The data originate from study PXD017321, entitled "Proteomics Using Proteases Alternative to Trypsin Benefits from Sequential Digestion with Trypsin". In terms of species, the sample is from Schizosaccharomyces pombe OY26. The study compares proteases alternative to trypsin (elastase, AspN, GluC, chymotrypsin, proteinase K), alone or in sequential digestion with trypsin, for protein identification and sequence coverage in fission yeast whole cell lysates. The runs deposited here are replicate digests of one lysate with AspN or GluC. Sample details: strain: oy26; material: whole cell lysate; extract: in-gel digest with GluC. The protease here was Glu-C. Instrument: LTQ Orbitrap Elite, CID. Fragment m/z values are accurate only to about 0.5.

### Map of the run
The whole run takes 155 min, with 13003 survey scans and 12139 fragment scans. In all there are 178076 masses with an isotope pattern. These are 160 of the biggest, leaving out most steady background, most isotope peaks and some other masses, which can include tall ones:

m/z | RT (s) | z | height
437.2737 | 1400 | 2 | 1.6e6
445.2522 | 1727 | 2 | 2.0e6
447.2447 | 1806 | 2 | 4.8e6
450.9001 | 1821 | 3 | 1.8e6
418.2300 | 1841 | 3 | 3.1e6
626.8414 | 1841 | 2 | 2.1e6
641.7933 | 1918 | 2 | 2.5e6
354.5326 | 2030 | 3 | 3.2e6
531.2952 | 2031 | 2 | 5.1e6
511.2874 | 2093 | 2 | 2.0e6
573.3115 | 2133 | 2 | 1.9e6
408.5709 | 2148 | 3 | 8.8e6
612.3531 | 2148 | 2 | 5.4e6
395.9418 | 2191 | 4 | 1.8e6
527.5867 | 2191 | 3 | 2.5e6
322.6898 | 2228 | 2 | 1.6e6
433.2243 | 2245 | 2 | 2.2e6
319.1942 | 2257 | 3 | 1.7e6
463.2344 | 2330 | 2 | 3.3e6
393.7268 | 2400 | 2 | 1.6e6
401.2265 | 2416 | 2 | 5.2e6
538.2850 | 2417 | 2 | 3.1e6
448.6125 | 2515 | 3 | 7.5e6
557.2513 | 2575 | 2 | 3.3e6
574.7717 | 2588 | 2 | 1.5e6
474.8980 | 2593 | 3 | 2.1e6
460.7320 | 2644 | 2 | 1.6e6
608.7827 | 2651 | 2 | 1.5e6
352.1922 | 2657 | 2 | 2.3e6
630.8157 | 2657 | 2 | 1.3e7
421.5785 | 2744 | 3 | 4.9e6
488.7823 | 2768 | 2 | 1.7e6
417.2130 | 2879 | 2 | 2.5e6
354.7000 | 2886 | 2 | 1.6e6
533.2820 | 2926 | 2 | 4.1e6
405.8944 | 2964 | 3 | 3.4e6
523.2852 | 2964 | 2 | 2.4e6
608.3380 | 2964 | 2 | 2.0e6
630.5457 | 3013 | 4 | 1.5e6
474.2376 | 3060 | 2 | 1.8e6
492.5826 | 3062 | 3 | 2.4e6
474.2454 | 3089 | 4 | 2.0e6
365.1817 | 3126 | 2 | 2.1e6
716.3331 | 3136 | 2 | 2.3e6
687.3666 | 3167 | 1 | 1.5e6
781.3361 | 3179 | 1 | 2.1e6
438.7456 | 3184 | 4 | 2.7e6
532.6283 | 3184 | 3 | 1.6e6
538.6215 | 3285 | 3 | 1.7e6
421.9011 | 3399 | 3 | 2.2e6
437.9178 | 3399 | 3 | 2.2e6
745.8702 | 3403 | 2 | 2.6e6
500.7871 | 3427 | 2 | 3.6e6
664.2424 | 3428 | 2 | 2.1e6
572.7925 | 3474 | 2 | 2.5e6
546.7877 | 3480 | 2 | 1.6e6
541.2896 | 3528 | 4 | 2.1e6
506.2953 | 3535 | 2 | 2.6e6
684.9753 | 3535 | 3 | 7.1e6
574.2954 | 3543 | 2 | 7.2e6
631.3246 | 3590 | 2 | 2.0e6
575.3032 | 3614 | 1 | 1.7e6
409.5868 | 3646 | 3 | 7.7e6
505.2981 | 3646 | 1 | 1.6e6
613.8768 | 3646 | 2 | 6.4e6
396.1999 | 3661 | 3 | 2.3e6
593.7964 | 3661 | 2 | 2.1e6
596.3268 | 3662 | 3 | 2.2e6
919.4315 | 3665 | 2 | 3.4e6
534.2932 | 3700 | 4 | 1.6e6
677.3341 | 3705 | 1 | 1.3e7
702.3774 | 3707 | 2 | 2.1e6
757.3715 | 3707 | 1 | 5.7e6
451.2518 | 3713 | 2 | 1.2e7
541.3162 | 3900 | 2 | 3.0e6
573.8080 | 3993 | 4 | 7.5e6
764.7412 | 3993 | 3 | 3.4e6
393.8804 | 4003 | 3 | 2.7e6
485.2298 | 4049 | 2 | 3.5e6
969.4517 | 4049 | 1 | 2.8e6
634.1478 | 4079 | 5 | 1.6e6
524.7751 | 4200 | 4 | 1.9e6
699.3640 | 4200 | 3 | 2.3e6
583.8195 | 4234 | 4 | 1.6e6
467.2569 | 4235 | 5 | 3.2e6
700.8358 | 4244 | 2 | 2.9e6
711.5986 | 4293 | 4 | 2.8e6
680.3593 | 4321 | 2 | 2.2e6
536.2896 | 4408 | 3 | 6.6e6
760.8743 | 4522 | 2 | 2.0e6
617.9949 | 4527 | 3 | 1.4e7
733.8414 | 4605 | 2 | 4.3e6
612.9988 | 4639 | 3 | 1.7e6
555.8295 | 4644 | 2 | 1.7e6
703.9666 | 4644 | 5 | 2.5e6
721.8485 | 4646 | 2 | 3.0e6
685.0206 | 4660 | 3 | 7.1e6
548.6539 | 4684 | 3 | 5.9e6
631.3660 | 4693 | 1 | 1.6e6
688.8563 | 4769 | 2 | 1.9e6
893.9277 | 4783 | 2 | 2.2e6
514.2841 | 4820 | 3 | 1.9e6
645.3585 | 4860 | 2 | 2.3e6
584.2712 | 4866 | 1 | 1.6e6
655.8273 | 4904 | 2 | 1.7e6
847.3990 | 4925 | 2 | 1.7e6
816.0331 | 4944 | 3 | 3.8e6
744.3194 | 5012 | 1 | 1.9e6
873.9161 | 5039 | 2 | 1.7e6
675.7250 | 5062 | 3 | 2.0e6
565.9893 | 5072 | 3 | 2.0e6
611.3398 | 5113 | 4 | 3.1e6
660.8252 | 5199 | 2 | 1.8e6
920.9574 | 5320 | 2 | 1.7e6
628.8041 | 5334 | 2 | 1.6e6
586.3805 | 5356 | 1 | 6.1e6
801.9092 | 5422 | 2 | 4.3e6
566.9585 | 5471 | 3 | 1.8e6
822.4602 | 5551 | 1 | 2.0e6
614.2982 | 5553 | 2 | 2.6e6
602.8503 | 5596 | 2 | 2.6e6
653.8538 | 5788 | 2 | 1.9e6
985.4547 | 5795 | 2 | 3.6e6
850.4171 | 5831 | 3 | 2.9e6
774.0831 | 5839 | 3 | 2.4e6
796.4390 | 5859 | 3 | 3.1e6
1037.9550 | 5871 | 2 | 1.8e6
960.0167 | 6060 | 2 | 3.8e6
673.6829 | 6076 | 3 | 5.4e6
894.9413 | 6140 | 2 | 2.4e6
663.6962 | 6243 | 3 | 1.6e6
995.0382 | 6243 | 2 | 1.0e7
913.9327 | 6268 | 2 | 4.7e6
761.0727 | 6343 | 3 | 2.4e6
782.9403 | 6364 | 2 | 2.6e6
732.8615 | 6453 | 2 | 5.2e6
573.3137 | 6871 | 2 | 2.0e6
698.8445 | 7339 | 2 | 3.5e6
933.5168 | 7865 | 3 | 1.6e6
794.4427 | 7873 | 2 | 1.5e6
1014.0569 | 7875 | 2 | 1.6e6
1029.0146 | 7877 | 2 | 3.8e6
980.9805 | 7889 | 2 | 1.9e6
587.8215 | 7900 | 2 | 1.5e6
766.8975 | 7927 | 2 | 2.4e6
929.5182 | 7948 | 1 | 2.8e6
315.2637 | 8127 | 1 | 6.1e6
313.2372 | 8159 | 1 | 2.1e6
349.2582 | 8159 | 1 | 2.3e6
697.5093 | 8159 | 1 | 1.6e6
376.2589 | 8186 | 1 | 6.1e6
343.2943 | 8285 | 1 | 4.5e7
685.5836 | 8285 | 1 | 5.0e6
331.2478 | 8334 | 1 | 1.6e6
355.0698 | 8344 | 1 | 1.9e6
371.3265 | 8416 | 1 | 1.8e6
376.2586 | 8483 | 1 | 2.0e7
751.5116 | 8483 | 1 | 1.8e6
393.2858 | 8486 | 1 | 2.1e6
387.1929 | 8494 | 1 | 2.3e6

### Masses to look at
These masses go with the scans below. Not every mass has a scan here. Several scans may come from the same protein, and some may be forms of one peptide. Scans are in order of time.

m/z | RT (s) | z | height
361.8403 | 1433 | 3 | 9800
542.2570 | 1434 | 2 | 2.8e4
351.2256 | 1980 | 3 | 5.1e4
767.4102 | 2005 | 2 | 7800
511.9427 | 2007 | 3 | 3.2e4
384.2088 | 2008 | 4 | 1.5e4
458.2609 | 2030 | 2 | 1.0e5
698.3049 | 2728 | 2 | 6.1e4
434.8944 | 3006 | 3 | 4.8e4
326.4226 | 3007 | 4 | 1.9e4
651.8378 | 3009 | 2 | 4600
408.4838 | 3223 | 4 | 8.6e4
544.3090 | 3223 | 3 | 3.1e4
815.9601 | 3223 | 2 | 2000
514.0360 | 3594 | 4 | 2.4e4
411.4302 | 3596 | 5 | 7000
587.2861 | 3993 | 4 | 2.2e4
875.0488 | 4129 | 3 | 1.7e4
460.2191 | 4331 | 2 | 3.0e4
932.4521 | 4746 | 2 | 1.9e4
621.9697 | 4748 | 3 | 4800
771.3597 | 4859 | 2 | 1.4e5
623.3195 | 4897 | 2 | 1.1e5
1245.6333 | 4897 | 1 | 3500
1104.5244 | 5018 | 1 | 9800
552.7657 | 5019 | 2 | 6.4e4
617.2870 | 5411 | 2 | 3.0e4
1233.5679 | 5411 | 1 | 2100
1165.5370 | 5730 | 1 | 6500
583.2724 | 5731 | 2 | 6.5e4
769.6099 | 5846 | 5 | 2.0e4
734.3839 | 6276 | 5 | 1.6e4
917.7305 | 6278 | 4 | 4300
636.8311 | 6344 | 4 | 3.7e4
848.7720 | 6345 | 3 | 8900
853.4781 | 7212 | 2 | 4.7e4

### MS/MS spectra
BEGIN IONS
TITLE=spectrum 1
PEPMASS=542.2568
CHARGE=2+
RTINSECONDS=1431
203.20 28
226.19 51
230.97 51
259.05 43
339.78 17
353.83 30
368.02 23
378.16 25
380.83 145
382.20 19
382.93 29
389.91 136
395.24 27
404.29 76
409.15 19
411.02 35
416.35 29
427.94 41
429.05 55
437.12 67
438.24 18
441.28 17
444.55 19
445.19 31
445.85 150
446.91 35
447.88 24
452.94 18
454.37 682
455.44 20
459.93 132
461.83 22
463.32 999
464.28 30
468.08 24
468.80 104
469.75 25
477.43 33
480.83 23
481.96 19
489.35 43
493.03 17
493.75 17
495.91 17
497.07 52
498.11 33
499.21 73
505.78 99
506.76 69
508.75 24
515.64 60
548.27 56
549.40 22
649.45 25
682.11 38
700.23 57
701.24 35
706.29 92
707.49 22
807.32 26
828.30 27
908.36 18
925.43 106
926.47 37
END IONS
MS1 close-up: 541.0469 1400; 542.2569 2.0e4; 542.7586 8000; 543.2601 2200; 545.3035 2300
Ranked matches:
1. SAPKNAHTEE (confidence 0.99)
From: Mitochondrial protein import protein mas5 (mas5, O74752)
Marked peaks:
259.05 → y(2)-H2O
378.16 → y(3)
454.37 → y(8)-H2O^2
459.93 → b(9)-H2O^2
463.32 → y(8)^2
468.80 → b(9)^2
497.07 → y(4)-H2O
700.23 → y(6)
706.29 → b(7)
707.49 → b(7) isotope
807.32 → b(8)
828.30 → y(7)
925.43 → y(8)
926.47 → y(8) isotope

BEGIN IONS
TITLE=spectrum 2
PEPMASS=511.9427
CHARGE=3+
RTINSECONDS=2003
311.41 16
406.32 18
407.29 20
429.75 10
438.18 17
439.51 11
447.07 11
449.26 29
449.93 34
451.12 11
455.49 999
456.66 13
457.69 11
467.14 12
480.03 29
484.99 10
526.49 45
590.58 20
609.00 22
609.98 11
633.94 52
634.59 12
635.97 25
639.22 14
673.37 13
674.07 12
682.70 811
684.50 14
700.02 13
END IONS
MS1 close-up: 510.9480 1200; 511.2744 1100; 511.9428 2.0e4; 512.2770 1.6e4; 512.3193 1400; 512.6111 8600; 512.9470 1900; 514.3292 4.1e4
Ranked matches:
1. GIPSKHRDRPIEE (confidence 0.90)
From: Probable glutamate--tRNA ligase, cytoplasmic (gus1, O13775)
Marked peaks:
455.49 → y(11)^3
526.49 → y(8)^2
590.58 → y(9)^2
633.94 → y(10)^2
682.70 → y(11)^2

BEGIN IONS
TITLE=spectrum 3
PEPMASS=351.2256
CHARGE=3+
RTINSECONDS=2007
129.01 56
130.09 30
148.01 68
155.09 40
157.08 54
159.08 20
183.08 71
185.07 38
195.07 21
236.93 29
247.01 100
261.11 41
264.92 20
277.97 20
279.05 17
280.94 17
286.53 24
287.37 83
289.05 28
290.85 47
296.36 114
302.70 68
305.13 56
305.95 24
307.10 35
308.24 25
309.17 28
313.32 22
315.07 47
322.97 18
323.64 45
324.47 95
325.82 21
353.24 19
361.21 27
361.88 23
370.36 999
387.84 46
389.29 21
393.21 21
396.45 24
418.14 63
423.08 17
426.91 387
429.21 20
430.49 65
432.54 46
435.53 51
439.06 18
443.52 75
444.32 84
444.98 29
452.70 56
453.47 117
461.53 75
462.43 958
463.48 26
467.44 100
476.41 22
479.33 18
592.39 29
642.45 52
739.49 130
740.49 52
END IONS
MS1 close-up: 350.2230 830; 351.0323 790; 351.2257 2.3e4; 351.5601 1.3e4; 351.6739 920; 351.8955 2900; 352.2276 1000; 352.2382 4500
Ranked matches:
1. KALPPRKIE (confidence 0.99)
From: Mitochondrial protein import protein mas5 (mas5, O74752)
Marked peaks:
148.01 → y(1)
261.11 → y(2)
296.36 → b(3)-NH3 or b(8)-H2O^3
370.36 → y(6)^2
389.29 → y(3)
426.91 → y(7)^2
462.43 → y(8)^2
642.45 → y(5)
739.49 → y(6)
740.49 → y(6) isotope

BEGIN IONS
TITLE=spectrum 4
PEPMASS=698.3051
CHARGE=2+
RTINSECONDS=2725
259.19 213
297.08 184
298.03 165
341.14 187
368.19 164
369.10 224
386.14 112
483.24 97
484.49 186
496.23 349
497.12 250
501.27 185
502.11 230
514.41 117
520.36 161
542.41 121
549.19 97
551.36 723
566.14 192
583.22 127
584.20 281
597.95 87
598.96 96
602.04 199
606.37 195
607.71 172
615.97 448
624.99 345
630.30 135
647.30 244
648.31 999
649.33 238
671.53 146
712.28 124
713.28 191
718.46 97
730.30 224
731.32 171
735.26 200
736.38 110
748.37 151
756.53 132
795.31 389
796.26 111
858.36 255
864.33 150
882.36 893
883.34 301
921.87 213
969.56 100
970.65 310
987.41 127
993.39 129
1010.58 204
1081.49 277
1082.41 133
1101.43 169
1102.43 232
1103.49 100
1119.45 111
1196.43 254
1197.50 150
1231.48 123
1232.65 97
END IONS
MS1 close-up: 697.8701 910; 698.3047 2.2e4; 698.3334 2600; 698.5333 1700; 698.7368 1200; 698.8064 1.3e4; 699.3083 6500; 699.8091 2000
Ranked matches:
1. QADAQSFKQDEE (confidence 0.99)
From: Probable glutamate--tRNA ligase, cytoplasmic (gus1, O13775)
Marked peaks:
297.08 → b(3)-H2O
368.19 → b(4)-H2O
369.10 → b(4)-NH3
386.14 → b(4)
496.23 → b(5)-H2O
583.22 → b(6)-H2O
584.20 → b(6)-NH3
598.96 → y(10)^2
624.99 → b(11)^2
630.30 → y(5)-H2O
648.31 → y(5)
649.33 → y(5) isotope
730.30 → b(7)-H2O
748.37 → b(7)
795.31 → y(6)
796.26 → y(6) isotope
858.36 → b(8)-H2O
864.33 → y(7)-H2O
882.36 → y(7)
883.34 → y(7) isotope
987.41 → b(9)-NH3
993.39 → y(8)-NH3
1010.58 → y(8)
1081.49 → y(9)
1082.41 → y(9) isotope
1101.43 → b(10)-H2O
1102.43 → b(10)-NH3
1103.49 → b(10)-NH3 isotope
1119.45 → b(10)
1196.43 → y(10)
1197.50 → y(10) isotope
1231.48 → b(11)-NH3
1232.65 → b(11)-NH3 isotope

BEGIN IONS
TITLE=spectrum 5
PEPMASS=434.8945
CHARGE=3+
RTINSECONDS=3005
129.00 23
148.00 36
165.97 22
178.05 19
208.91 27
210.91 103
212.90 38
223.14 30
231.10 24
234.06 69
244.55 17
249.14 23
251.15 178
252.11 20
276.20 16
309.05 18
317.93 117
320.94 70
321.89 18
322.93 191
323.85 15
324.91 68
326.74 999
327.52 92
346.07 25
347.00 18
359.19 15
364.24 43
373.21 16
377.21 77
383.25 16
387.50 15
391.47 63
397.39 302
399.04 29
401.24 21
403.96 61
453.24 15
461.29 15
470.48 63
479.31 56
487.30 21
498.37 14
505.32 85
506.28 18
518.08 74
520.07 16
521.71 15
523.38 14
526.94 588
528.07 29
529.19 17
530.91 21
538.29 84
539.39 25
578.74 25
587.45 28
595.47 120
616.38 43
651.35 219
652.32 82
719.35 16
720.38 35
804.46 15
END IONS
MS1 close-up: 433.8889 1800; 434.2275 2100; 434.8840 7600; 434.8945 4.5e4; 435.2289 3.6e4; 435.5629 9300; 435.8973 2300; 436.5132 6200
Ranked matches:
1. LHLDGDFKKTE (confidence 0.99)
From: Probable glutamate--tRNA ligase, cytoplasmic (gus1, O13775)
Marked peaks:
148.00 → y(1)
223.14 → a(2)
231.10 → y(2)-H2O
249.14 → y(2)
251.15 → b(2)
326.74 → y(5)^2
364.24 → b(3)
377.21 → y(3)
397.39 → y(10)^3
470.48 → y(8)^2
479.31 → b(4)
487.30 → y(4)-H2O
505.32 → y(4)
506.28 → y(4) isotope
526.94 → y(9)^2
595.47 → y(10)^2
651.35 → b(6)

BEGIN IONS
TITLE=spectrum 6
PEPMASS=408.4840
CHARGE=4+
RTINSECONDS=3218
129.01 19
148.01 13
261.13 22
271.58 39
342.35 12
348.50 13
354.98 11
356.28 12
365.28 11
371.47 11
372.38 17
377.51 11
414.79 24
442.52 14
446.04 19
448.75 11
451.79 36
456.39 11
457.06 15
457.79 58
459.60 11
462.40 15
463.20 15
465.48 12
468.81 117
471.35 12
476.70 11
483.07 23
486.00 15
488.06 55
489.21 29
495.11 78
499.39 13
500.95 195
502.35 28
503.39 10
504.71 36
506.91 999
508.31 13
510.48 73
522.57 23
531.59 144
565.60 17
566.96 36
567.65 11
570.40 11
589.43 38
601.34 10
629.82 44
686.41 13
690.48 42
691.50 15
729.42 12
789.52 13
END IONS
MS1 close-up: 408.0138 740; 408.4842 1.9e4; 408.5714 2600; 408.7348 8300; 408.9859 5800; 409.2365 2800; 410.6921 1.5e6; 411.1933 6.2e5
Ranked matches:
1. INRDASGKVTSLKLE (confidence 0.90)
2. NRDASGKVTSLKLEL (confidence 0.05)
From: Probable glutamate--tRNA ligase, cytoplasmic (gus1, O13775)
Marked peaks (top candidate):
261.13 → y(2)
468.81 → y(13)^3
488.06 → y(9)^2
500.95 → y(14)-H2O^3
502.35 → y(4)
503.39 → y(4) isotope
506.91 → y(14)^3
531.59 → y(10)^2
566.96 → y(11)^2
589.43 → y(5)
690.48 → y(6)
691.50 → y(6) isotope

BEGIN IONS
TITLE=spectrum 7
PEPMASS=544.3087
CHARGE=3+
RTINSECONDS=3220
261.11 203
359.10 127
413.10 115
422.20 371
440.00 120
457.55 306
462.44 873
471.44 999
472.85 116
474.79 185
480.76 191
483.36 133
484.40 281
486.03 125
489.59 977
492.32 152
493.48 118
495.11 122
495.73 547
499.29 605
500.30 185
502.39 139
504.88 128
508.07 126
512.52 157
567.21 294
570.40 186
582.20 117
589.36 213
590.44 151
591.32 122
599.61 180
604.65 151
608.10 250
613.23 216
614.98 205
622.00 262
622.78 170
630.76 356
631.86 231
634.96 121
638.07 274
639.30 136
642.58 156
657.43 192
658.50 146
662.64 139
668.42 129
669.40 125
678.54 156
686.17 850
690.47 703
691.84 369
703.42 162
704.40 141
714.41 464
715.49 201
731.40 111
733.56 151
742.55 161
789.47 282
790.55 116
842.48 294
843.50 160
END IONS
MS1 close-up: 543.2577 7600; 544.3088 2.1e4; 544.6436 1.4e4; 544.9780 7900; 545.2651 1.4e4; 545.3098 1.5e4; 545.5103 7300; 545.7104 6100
Same neutral mass as scan 6, at another charge and at about the same time. Recurring here: scan 6's y(2), y(4), y(5) and y(6).
Ranked matches:
1. INRDASGKVTSLKLE (confidence 0.99)
From: Probable glutamate--tRNA ligase, cytoplasmic (gus1, O13775)
Marked peaks:
261.11 → y(2)
422.20 → b(8)^2
462.44 → b(9)-H2O^2
471.44 → b(9)^2
499.29 → b(4)
500.30 → b(4) isotope
502.39 → y(4)
570.40 → b(5)
589.36 → y(5)
622.00 → b(12)^2
657.43 → b(6)
686.17 → b(13)^2
690.47 → y(6)
714.41 → b(7)
715.49 → b(7) isotope
742.55 → b(14)^2
789.47 → y(7)
790.55 → y(7) isotope
842.48 → b(8)
843.50 → b(8) isotope

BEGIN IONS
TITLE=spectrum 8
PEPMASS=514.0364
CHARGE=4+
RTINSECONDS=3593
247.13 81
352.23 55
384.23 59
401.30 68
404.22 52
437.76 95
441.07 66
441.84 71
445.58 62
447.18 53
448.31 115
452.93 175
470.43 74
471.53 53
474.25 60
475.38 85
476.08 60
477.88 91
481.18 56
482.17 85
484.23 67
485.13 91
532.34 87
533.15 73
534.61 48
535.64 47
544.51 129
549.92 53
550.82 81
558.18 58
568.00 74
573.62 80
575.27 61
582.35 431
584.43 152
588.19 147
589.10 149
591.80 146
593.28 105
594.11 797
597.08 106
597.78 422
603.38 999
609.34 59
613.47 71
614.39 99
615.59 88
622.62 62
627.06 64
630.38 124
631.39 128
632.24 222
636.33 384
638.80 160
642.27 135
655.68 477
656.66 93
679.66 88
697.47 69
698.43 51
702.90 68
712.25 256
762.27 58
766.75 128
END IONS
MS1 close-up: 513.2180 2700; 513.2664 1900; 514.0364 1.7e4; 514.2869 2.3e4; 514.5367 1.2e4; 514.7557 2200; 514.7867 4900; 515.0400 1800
Ranked matches:
1. C(+57.02)DGAKVISQRKILTVHVE (confidence 0.95)
From: Mitochondrial protein import protein mas5 (mas5, O74752)
Marked peaks:
247.13 → y(2)
384.23 → y(3)
404.22 → b(4)
532.34 → b(5)
584.43 → y(5)
631.39 → b(6)
636.33 → b(17)^3
655.68 → y(11)^2
697.47 → y(6)
712.25 → y(12)^2

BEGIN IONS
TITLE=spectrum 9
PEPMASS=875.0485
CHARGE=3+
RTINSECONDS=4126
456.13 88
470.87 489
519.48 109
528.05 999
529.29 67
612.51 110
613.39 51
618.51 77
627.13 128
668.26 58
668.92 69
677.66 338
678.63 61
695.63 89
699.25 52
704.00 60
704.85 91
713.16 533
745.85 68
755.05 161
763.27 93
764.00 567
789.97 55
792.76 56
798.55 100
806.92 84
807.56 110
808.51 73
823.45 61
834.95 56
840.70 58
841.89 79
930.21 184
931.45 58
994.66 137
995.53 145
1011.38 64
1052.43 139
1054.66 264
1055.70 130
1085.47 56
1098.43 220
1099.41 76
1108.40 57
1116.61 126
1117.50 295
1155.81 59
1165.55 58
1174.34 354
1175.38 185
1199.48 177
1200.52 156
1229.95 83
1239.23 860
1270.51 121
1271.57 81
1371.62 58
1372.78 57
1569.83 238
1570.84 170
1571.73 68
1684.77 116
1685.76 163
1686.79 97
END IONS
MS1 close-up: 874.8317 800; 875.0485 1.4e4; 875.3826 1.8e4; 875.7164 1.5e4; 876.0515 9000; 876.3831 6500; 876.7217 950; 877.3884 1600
Ranked matches:
1. KVRIDNNVDPTTATSMDEDEDEE (confidence 0.99)
From: Mitochondrial protein import protein mas5 (mas5, O74752)
Marked peaks:
528.05 → b(9)^2
612.51 → b(5)
613.39 → b(5) isotope
627.13 → b(11)^2
677.66 → b(12)^2
704.00 → b(13)-H2O^2
713.16 → b(13)^2
806.92 → b(15)^2
823.45 → b(7)-NH3
840.70 → b(7)
930.21 → b(17)^2
994.66 → b(18)^2
1011.38 → y(8)
1052.43 → b(19)^2
1054.66 → b(9)
1055.70 → b(9) isotope
1098.43 → y(9)
1099.41 → y(9) isotope
1116.61 → b(20)^2
1174.34 → b(21)^2
1199.48 → y(10)
1200.52 → y(10) isotope
1270.51 → y(11)
1271.57 → y(11) isotope
1371.62 → y(12)
1372.78 → y(12) isotope
1684.77 → y(15)

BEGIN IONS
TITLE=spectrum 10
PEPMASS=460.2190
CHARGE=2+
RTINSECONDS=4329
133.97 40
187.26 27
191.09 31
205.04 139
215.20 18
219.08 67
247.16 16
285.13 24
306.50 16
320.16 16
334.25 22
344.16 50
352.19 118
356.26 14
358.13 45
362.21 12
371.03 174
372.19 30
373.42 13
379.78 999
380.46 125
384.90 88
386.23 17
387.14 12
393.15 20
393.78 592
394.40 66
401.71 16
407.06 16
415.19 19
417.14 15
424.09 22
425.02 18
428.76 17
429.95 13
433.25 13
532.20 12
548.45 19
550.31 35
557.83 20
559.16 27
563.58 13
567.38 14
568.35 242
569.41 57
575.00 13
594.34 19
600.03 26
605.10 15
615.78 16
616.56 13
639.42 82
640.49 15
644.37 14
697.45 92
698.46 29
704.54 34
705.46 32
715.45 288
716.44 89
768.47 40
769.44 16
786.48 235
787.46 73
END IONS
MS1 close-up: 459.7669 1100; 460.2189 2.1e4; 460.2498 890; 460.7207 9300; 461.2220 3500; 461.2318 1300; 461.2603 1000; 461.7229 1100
Ranked matches:
1. FHSPVFAD (confidence 0.99)
From: Probable glutamate--tRNA ligase, cytoplasmic (gus1, O13775)
Marked peaks:
133.97 → y(1)
205.04 → y(2)
285.13 → b(2)
334.25 → y(3)-H2O
344.16 → a(3)
352.19 → y(3)
372.19 → b(3)
384.90 → b(7)-H2O^2
393.78 → b(7)^2
550.31 → b(5)-H2O
568.35 → b(5)
569.41 → b(5) isotope
697.45 → b(6)-H2O
698.46 → b(6)-H2O isotope
715.45 → b(6)
716.44 → b(6) isotope
768.47 → b(7)-H2O
769.44 → b(7)-H2O isotope
786.48 → b(7)
787.46 → b(7) isotope

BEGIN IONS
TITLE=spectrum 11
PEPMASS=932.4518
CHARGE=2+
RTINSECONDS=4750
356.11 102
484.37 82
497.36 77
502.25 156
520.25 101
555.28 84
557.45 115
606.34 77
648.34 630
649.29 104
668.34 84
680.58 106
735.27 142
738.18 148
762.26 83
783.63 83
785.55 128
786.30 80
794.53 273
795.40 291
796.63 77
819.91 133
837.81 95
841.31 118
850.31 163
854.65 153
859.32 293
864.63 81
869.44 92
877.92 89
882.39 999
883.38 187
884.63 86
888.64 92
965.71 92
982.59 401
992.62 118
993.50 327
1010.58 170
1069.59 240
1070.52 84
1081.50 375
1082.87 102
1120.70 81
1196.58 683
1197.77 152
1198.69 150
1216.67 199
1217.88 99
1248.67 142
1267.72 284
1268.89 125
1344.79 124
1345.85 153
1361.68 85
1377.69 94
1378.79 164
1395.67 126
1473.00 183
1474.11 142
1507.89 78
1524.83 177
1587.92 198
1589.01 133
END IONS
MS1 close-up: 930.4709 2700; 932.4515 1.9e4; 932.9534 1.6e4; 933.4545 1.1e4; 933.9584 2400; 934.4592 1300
Against scan 4, the neutral mass is about 468.29 Da heavier. The peaks in common include scan 4's y(5), y(6), y(7), y(8), y(9) and y(10). Shifted by that mass: that scan's b(4) to 854.65 (b(8) here), b(7) to 1216.67 (b(11) here), b(10) to 1587.92 (b(14) here).
Ranked matches:
1. ILIEQADAQSFKQDEE (confidence 0.99)
From: Probable glutamate--tRNA ligase, cytoplasmic (gus1, O13775)
Marked peaks:
502.25 → y(4)-H2O
520.25 → y(4)
648.34 → y(5)
649.29 → y(5) isotope
668.34 → b(6)
783.63 → b(7)
795.40 → y(6)
854.65 → b(8)
882.39 → y(7)
883.38 → y(7) isotope
982.59 → b(9)
993.50 → y(8)-NH3
1010.58 → y(8)
1069.59 → b(10)
1070.52 → b(10) isotope
1081.50 → y(9)
1196.58 → y(10)
1197.77 → y(10) isotope
1216.67 → b(11)
1267.72 → y(11)
1268.89 → y(11) isotope
1344.79 → b(12)
1377.69 → y(12)-H2O
1395.67 → y(12)
1524.83 → y(13)
1587.92 → b(14)
1589.01 → b(14) isotope

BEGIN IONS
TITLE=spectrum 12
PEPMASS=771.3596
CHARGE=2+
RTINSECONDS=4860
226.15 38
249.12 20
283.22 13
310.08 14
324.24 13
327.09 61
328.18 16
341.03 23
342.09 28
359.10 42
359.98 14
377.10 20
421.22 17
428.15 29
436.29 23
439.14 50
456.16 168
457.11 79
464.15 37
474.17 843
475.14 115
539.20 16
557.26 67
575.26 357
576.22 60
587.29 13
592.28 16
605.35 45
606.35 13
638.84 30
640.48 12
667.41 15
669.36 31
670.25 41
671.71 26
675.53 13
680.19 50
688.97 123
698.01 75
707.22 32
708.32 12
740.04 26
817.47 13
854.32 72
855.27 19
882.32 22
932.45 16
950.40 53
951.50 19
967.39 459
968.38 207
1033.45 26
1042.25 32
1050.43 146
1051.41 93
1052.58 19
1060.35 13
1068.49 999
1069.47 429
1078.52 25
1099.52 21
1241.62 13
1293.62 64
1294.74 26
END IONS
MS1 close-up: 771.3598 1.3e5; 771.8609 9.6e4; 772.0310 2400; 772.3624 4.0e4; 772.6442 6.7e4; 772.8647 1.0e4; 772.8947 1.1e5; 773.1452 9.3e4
Ranked matches:
1. GENYKDFLTPQTE (confidence 0.99)
From: Probable glutamate--tRNA ligase, cytoplasmic (gus1, O13775)
Marked peaks:
249.12 → y(2)
359.10 → y(3)-H2O
359.98 → y(3)-H2O isotope
377.10 → y(3)
436.29 → a(4)
456.16 → y(4)-H2O
464.15 → b(4)
474.17 → y(4)
475.14 → y(4) isotope
557.26 → y(5)-H2O
575.26 → y(5)
576.22 → y(5) isotope
592.28 → b(5)
669.36 → y(11)-H2O^2
670.25 → y(6)-H2O
688.97 → b(12)-H2O^2
707.22 → b(6)
708.32 → b(6) isotope
854.32 → b(7)
855.27 → b(7) isotope
967.39 → b(8)
968.38 → b(8) isotope
1050.43 → b(9)-H2O
1068.49 → b(9)
1069.47 → b(9) isotope
1078.52 → y(9)
1293.62 → b(11)
1294.74 → b(11) isotope

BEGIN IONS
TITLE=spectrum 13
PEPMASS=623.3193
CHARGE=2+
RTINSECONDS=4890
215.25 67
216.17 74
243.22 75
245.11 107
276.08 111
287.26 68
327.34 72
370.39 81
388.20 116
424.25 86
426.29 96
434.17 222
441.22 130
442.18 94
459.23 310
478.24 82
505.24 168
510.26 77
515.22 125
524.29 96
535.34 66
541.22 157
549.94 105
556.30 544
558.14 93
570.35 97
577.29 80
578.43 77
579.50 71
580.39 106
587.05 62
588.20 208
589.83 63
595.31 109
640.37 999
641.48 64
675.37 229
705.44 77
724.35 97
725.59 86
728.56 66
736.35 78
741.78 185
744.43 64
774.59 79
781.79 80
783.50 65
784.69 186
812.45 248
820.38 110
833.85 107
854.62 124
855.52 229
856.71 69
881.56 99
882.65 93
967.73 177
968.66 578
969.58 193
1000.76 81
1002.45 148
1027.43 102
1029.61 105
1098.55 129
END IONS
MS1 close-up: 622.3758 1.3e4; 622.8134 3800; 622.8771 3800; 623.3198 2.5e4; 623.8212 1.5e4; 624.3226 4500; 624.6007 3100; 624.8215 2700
Ranked matches:
1. VLNVDVTASQAE (confidence 0.99)
From: Mitochondrial protein import protein mas5 (mas5, O74752)
Marked peaks:
327.34 → b(3)
426.29 → b(4)
434.17 → y(4)
505.24 → y(5)
524.29 → b(5)-NH3
541.22 → b(5)
640.37 → b(6)
641.48 → b(6) isotope
705.44 → y(7)
724.35 → b(7)-NH3
812.45 → b(8)
820.38 → y(8)
881.56 → b(9)-H2O
1027.43 → b(10)
1098.55 → b(11)

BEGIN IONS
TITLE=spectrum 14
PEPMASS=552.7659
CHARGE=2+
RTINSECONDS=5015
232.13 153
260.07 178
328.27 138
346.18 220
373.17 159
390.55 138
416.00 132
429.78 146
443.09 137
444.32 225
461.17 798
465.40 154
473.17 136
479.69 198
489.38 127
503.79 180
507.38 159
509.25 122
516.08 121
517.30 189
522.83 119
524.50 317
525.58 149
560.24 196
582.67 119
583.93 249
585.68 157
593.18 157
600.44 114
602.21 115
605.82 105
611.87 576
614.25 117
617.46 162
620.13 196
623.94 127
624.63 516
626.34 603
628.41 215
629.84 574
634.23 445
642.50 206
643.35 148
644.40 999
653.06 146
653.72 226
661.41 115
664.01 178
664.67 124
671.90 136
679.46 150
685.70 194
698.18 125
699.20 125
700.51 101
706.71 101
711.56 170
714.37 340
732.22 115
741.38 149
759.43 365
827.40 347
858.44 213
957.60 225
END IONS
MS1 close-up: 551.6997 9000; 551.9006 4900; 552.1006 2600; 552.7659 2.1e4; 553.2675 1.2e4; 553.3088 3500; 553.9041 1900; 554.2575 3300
Ranked matches:
1. C(+57.02)VLATVDPTE (confidence 0.99)
From: Mitochondrial protein import protein mas5 (mas5, O74752)
Marked peaks:
232.13 → a(2)
260.07 → b(2)
346.18 → y(3)
373.17 → b(3)
444.32 → b(4)
461.17 → y(4)
560.24 → y(5)
626.34 → b(6)-H2O
644.40 → b(6)
661.41 → y(6)
741.38 → b(7)-H2O
759.43 → b(7)
957.60 → b(9)

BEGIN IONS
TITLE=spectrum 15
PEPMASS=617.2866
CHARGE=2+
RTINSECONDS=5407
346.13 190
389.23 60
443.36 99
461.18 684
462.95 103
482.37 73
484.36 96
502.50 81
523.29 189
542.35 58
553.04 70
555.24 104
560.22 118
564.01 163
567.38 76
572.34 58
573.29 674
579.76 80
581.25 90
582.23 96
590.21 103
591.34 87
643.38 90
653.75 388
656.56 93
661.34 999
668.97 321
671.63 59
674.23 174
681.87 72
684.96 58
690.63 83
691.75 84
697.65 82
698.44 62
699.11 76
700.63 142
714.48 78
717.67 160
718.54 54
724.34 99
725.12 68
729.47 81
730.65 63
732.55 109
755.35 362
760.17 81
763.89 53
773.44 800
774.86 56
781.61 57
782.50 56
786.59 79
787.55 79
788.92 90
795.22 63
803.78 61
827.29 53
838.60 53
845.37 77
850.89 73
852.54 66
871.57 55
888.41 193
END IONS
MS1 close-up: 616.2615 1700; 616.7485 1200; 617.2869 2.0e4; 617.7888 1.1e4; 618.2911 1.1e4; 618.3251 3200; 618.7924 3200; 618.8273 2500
Against scan 14, the neutral mass is about 129.04 Da heavier. Shared peaks include scan 14's y(3), y(4), y(5) and y(6). Moved by the same mass: scan 14's b(2) to 389.23 (b(3) here), b(4) to 573.29 (b(5) here), b(6) to 773.44 (b(7) here), b(7) to 888.41 (b(8) here).
Ranked matches:
1. EC(+57.02)VLATVDPTE (confidence 0.99)
From: Mitochondrial protein import protein mas5 (mas5, O74752)
Marked peaks:
346.13 → y(3)
389.23 → b(3)
461.18 → y(4)
555.24 → b(5)-H2O
560.22 → y(5)
573.29 → b(5)
661.34 → y(6)
674.23 → b(6)
755.35 → b(7)-H2O
773.44 → b(7)
845.37 → y(8)
888.41 → b(8)

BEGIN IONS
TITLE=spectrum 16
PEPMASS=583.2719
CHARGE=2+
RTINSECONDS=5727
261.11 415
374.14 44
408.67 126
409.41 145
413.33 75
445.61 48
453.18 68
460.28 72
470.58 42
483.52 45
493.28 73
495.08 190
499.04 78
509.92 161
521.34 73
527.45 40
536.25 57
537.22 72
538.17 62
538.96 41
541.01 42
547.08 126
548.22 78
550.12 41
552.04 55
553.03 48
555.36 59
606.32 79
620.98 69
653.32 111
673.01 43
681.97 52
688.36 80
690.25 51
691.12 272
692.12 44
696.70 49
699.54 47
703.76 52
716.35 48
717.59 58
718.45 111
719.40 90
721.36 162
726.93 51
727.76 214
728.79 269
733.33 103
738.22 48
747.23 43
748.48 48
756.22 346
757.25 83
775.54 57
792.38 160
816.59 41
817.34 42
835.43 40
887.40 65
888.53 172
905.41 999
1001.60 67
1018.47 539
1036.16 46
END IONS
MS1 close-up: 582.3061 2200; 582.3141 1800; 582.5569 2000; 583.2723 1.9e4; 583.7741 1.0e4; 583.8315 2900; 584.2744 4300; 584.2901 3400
Ranked matches:
1. NSEFQDAILE (confidence 0.99)
From: Probable glutamate--tRNA ligase, cytoplasmic (gus1, O13775)
Marked peaks:
261.11 → y(2)
374.14 → y(3)
460.28 → b(4)-H2O
606.32 → b(5)
688.36 → y(6)
721.36 → b(6)
792.38 → b(7)
817.34 → y(7)-H2O
835.43 → y(7)
887.40 → b(8)-H2O
905.41 → b(8)
1018.47 → b(9)

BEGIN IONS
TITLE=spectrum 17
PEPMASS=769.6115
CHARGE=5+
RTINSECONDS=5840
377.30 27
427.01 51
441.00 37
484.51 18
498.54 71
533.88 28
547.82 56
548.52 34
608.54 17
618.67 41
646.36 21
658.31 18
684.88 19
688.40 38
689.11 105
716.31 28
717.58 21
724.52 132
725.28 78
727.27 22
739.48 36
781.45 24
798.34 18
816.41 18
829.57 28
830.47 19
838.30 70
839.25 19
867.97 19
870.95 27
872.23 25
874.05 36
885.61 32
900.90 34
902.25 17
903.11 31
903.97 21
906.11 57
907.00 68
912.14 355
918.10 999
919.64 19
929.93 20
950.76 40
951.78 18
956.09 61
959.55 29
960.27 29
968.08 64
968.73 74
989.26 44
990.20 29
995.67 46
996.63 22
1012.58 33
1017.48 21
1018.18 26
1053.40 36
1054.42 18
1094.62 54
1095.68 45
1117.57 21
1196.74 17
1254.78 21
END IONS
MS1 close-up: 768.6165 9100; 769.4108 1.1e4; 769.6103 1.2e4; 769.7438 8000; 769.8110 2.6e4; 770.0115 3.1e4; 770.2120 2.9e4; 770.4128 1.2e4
Ranked matches:
1. RKGYYIVDVPFDGTQAVLFNIPDGKTVNRYGVKN (confidence 0.90)
From: Probable glutamate--tRNA ligase, cytoplasmic (gus1, O13775)
Marked peaks:
724.52 → y(13)^2
781.45 → b(6)
968.08 → y(17)^2
995.67 → b(8)
996.63 → b(8) isotope
1094.62 → b(9)
1095.68 → b(9) isotope

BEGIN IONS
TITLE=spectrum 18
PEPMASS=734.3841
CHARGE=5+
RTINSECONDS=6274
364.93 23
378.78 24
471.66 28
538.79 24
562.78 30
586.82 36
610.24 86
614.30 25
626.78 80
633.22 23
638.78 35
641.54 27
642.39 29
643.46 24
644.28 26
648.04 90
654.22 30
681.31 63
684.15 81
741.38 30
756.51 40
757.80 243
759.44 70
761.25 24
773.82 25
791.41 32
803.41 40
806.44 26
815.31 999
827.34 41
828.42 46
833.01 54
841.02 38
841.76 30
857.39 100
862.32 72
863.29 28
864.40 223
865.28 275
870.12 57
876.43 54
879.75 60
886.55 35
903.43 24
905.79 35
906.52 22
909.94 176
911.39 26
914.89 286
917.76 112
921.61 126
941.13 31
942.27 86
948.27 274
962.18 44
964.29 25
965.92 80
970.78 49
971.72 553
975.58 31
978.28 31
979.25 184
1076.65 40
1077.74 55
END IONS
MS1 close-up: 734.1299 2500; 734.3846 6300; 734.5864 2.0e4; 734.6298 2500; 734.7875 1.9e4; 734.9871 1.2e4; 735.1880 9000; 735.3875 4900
Ranked matches:
1. KKVTWLADTEDKTPVDLVDFDYLITKDKLEE (confidence 0.99)
From: Probable glutamate--tRNA ligase, cytoplasmic (gus1, O13775)
Marked peaks:
610.24 → b(16)^3
633.22 → y(5)
648.04 → b(17)^3
684.15 → y(11)^2
756.51 → b(6)
815.31 → y(13)^2
857.39 → b(15)^2
862.32 → y(7)
863.29 → y(7) isotope
864.40 → y(14)^2
914.89 → b(16)^2
975.58 → y(8)
1076.65 → y(18)^2

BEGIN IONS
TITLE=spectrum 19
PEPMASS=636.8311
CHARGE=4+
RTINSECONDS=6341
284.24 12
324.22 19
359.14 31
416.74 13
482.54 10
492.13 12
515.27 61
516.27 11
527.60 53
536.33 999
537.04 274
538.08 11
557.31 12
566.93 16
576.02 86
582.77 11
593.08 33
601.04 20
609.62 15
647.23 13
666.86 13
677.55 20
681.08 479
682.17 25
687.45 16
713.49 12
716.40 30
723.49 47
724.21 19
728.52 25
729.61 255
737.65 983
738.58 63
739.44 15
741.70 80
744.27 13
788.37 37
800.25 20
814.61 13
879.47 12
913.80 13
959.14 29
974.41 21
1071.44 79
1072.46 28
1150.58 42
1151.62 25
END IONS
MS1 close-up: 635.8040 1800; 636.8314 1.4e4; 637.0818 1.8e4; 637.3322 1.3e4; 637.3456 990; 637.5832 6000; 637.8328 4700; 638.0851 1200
Ranked matches:
1. HLDDRWLTIPIIPGEC(+57.02)IRPNE (confidence 0.99)
From: Mitochondrial protein import protein mas5 (mas5, O74752)
Marked peaks:
359.14 → y(3)
515.27 → y(4)
516.27 → y(4) isotope
536.33 → y(9)^2
576.02 → b(9)^2
593.08 → y(10)^2
681.08 → b(11)^2
728.52 → b(12)-H2O^2
729.61 → b(18)^3
737.65 → b(12)^2
788.37 → y(6)
959.14 → b(16)^2
974.41 → y(8)
1071.44 → y(9)
1072.46 → y(9) isotope
1150.58 → b(9)
1151.62 → b(9) isotope

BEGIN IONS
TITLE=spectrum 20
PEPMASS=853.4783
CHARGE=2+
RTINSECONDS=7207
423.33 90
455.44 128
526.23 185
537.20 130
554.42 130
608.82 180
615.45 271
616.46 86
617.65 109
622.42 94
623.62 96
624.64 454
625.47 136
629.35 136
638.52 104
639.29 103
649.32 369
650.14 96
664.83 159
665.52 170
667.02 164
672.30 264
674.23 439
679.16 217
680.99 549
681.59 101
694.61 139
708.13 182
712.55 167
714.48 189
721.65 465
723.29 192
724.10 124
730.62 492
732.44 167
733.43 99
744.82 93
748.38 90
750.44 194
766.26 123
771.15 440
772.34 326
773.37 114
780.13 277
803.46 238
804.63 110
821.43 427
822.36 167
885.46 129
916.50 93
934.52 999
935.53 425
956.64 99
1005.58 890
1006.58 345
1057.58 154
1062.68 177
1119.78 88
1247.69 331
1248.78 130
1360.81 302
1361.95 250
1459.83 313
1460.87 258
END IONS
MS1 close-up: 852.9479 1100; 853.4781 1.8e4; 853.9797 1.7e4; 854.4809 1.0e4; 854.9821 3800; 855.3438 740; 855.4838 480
Ranked matches:
1. AHVDLLTALAGGQIVVE (confidence 0.99)
From: Mitochondrial protein import protein mas5 (mas5, O74752)
Marked peaks:
423.33 → b(4)
649.32 → b(6)
650.14 → b(6) isotope
680.99 → b(14)^2
730.62 → b(15)^2
732.44 → b(7)-H2O
733.43 → b(7)-H2O isotope
750.44 → b(7)
780.13 → b(16)^2
803.46 → b(8)-H2O
804.63 → b(8)-H2O isotope
821.43 → b(8)
822.36 → b(8) isotope
885.46 → y(9)
916.50 → b(9)-H2O
934.52 → b(9)
935.53 → b(9) isotope
956.64 → y(10)
1005.58 → b(10)
1006.58 → b(10) isotope
1057.58 → y(11)
1062.68 → b(11)
1247.69 → b(13)
1248.78 → b(13) isotope
1360.81 → b(14)
1361.95 → b(14) isotope
1459.83 → b(15)
1460.87 → b(15) isotope

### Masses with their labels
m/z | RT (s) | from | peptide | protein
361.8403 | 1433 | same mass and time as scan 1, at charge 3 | SAPKNAHTEE | mas5
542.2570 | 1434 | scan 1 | SAPKNAHTEE | mas5
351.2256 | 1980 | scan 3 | KALPPRKIE | mas5
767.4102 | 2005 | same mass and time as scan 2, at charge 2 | GIPSKHRDRPIEE | gus1
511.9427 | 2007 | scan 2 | GIPSKHRDRPIEE | gus1
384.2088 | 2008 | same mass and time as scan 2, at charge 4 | GIPSKHRDRPIEE | gus1
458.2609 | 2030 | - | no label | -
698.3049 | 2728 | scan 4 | QADAQSFKQDEE | gus1
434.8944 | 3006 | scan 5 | LHLDGDFKKTE | gus1
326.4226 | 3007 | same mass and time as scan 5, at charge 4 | LHLDGDFKKTE | gus1
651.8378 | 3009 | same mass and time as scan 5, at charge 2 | LHLDGDFKKTE | gus1
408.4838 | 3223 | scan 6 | INRDASGKVTSLKLE | gus1
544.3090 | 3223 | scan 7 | INRDASGKVTSLKLE | gus1
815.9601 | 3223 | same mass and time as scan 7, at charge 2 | INRDASGKVTSLKLE | gus1
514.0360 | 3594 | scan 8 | C(+57.02)DGAKVISQRKILTVHVE | mas5
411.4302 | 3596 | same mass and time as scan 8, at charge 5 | C(+57.02)DGAKVISQRKILTVHVE | mas5
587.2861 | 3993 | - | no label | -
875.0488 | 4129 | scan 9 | KVRIDNNVDPTTATSMDEDEDEE | mas5
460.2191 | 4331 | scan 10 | FHSPVFAD | gus1
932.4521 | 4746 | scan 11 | ILIEQADAQSFKQDEE | gus1
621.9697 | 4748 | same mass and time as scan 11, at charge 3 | ILIEQADAQSFKQDEE | gus1
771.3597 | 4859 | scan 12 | GENYKDFLTPQTE | gus1
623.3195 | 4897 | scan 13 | VLNVDVTASQAE | mas5
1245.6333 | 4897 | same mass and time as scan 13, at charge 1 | VLNVDVTASQAE | mas5
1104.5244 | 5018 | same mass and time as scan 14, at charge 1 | C(+57.02)VLATVDPTE | mas5
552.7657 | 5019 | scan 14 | C(+57.02)VLATVDPTE | mas5
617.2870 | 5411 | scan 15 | EC(+57.02)VLATVDPTE | mas5
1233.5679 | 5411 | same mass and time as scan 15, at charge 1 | EC(+57.02)VLATVDPTE | mas5
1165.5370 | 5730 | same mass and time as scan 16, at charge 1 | NSEFQDAILE | gus1
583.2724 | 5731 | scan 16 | NSEFQDAILE | gus1
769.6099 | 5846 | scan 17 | RKGYYIVDVPFDGTQAVLFNIPDGKTVNRYGVKN | gus1
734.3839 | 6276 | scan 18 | KKVTWLADTEDKTPVDLVDFDYLITKDKLEE | gus1
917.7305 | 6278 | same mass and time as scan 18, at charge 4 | KKVTWLADTEDKTPVDLVDFDYLITKDKLEE | gus1
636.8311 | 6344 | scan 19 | HLDDRWLTIPIIPGEC(+57.02)IRPNE | mas5
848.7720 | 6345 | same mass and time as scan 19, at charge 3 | HLDDRWLTIPIIPGEC(+57.02)IRPNE | mas5
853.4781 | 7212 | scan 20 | AHVDLLTALAGGQIVVE | mas5

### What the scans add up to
- Scans 1, 3, 8, 9, 13, 14, 15, 19 and 20: 9 peptides of Mitochondrial protein import protein mas5 (mas5, O74752). These scans cover residues 10-21, 198-215, 264-301 and 345-396 of its 407 residues.
- Scans 2, 4, 5, 6, 7, 10, 11, 12, 16, 17 and 18: 10 peptides of Probable glutamate--tRNA ligase, cytoplasmic (gus1, O13775). These scans cover residues 254-263, 315-327, 561-576, 590-667 and 683-716 of its 716 residues.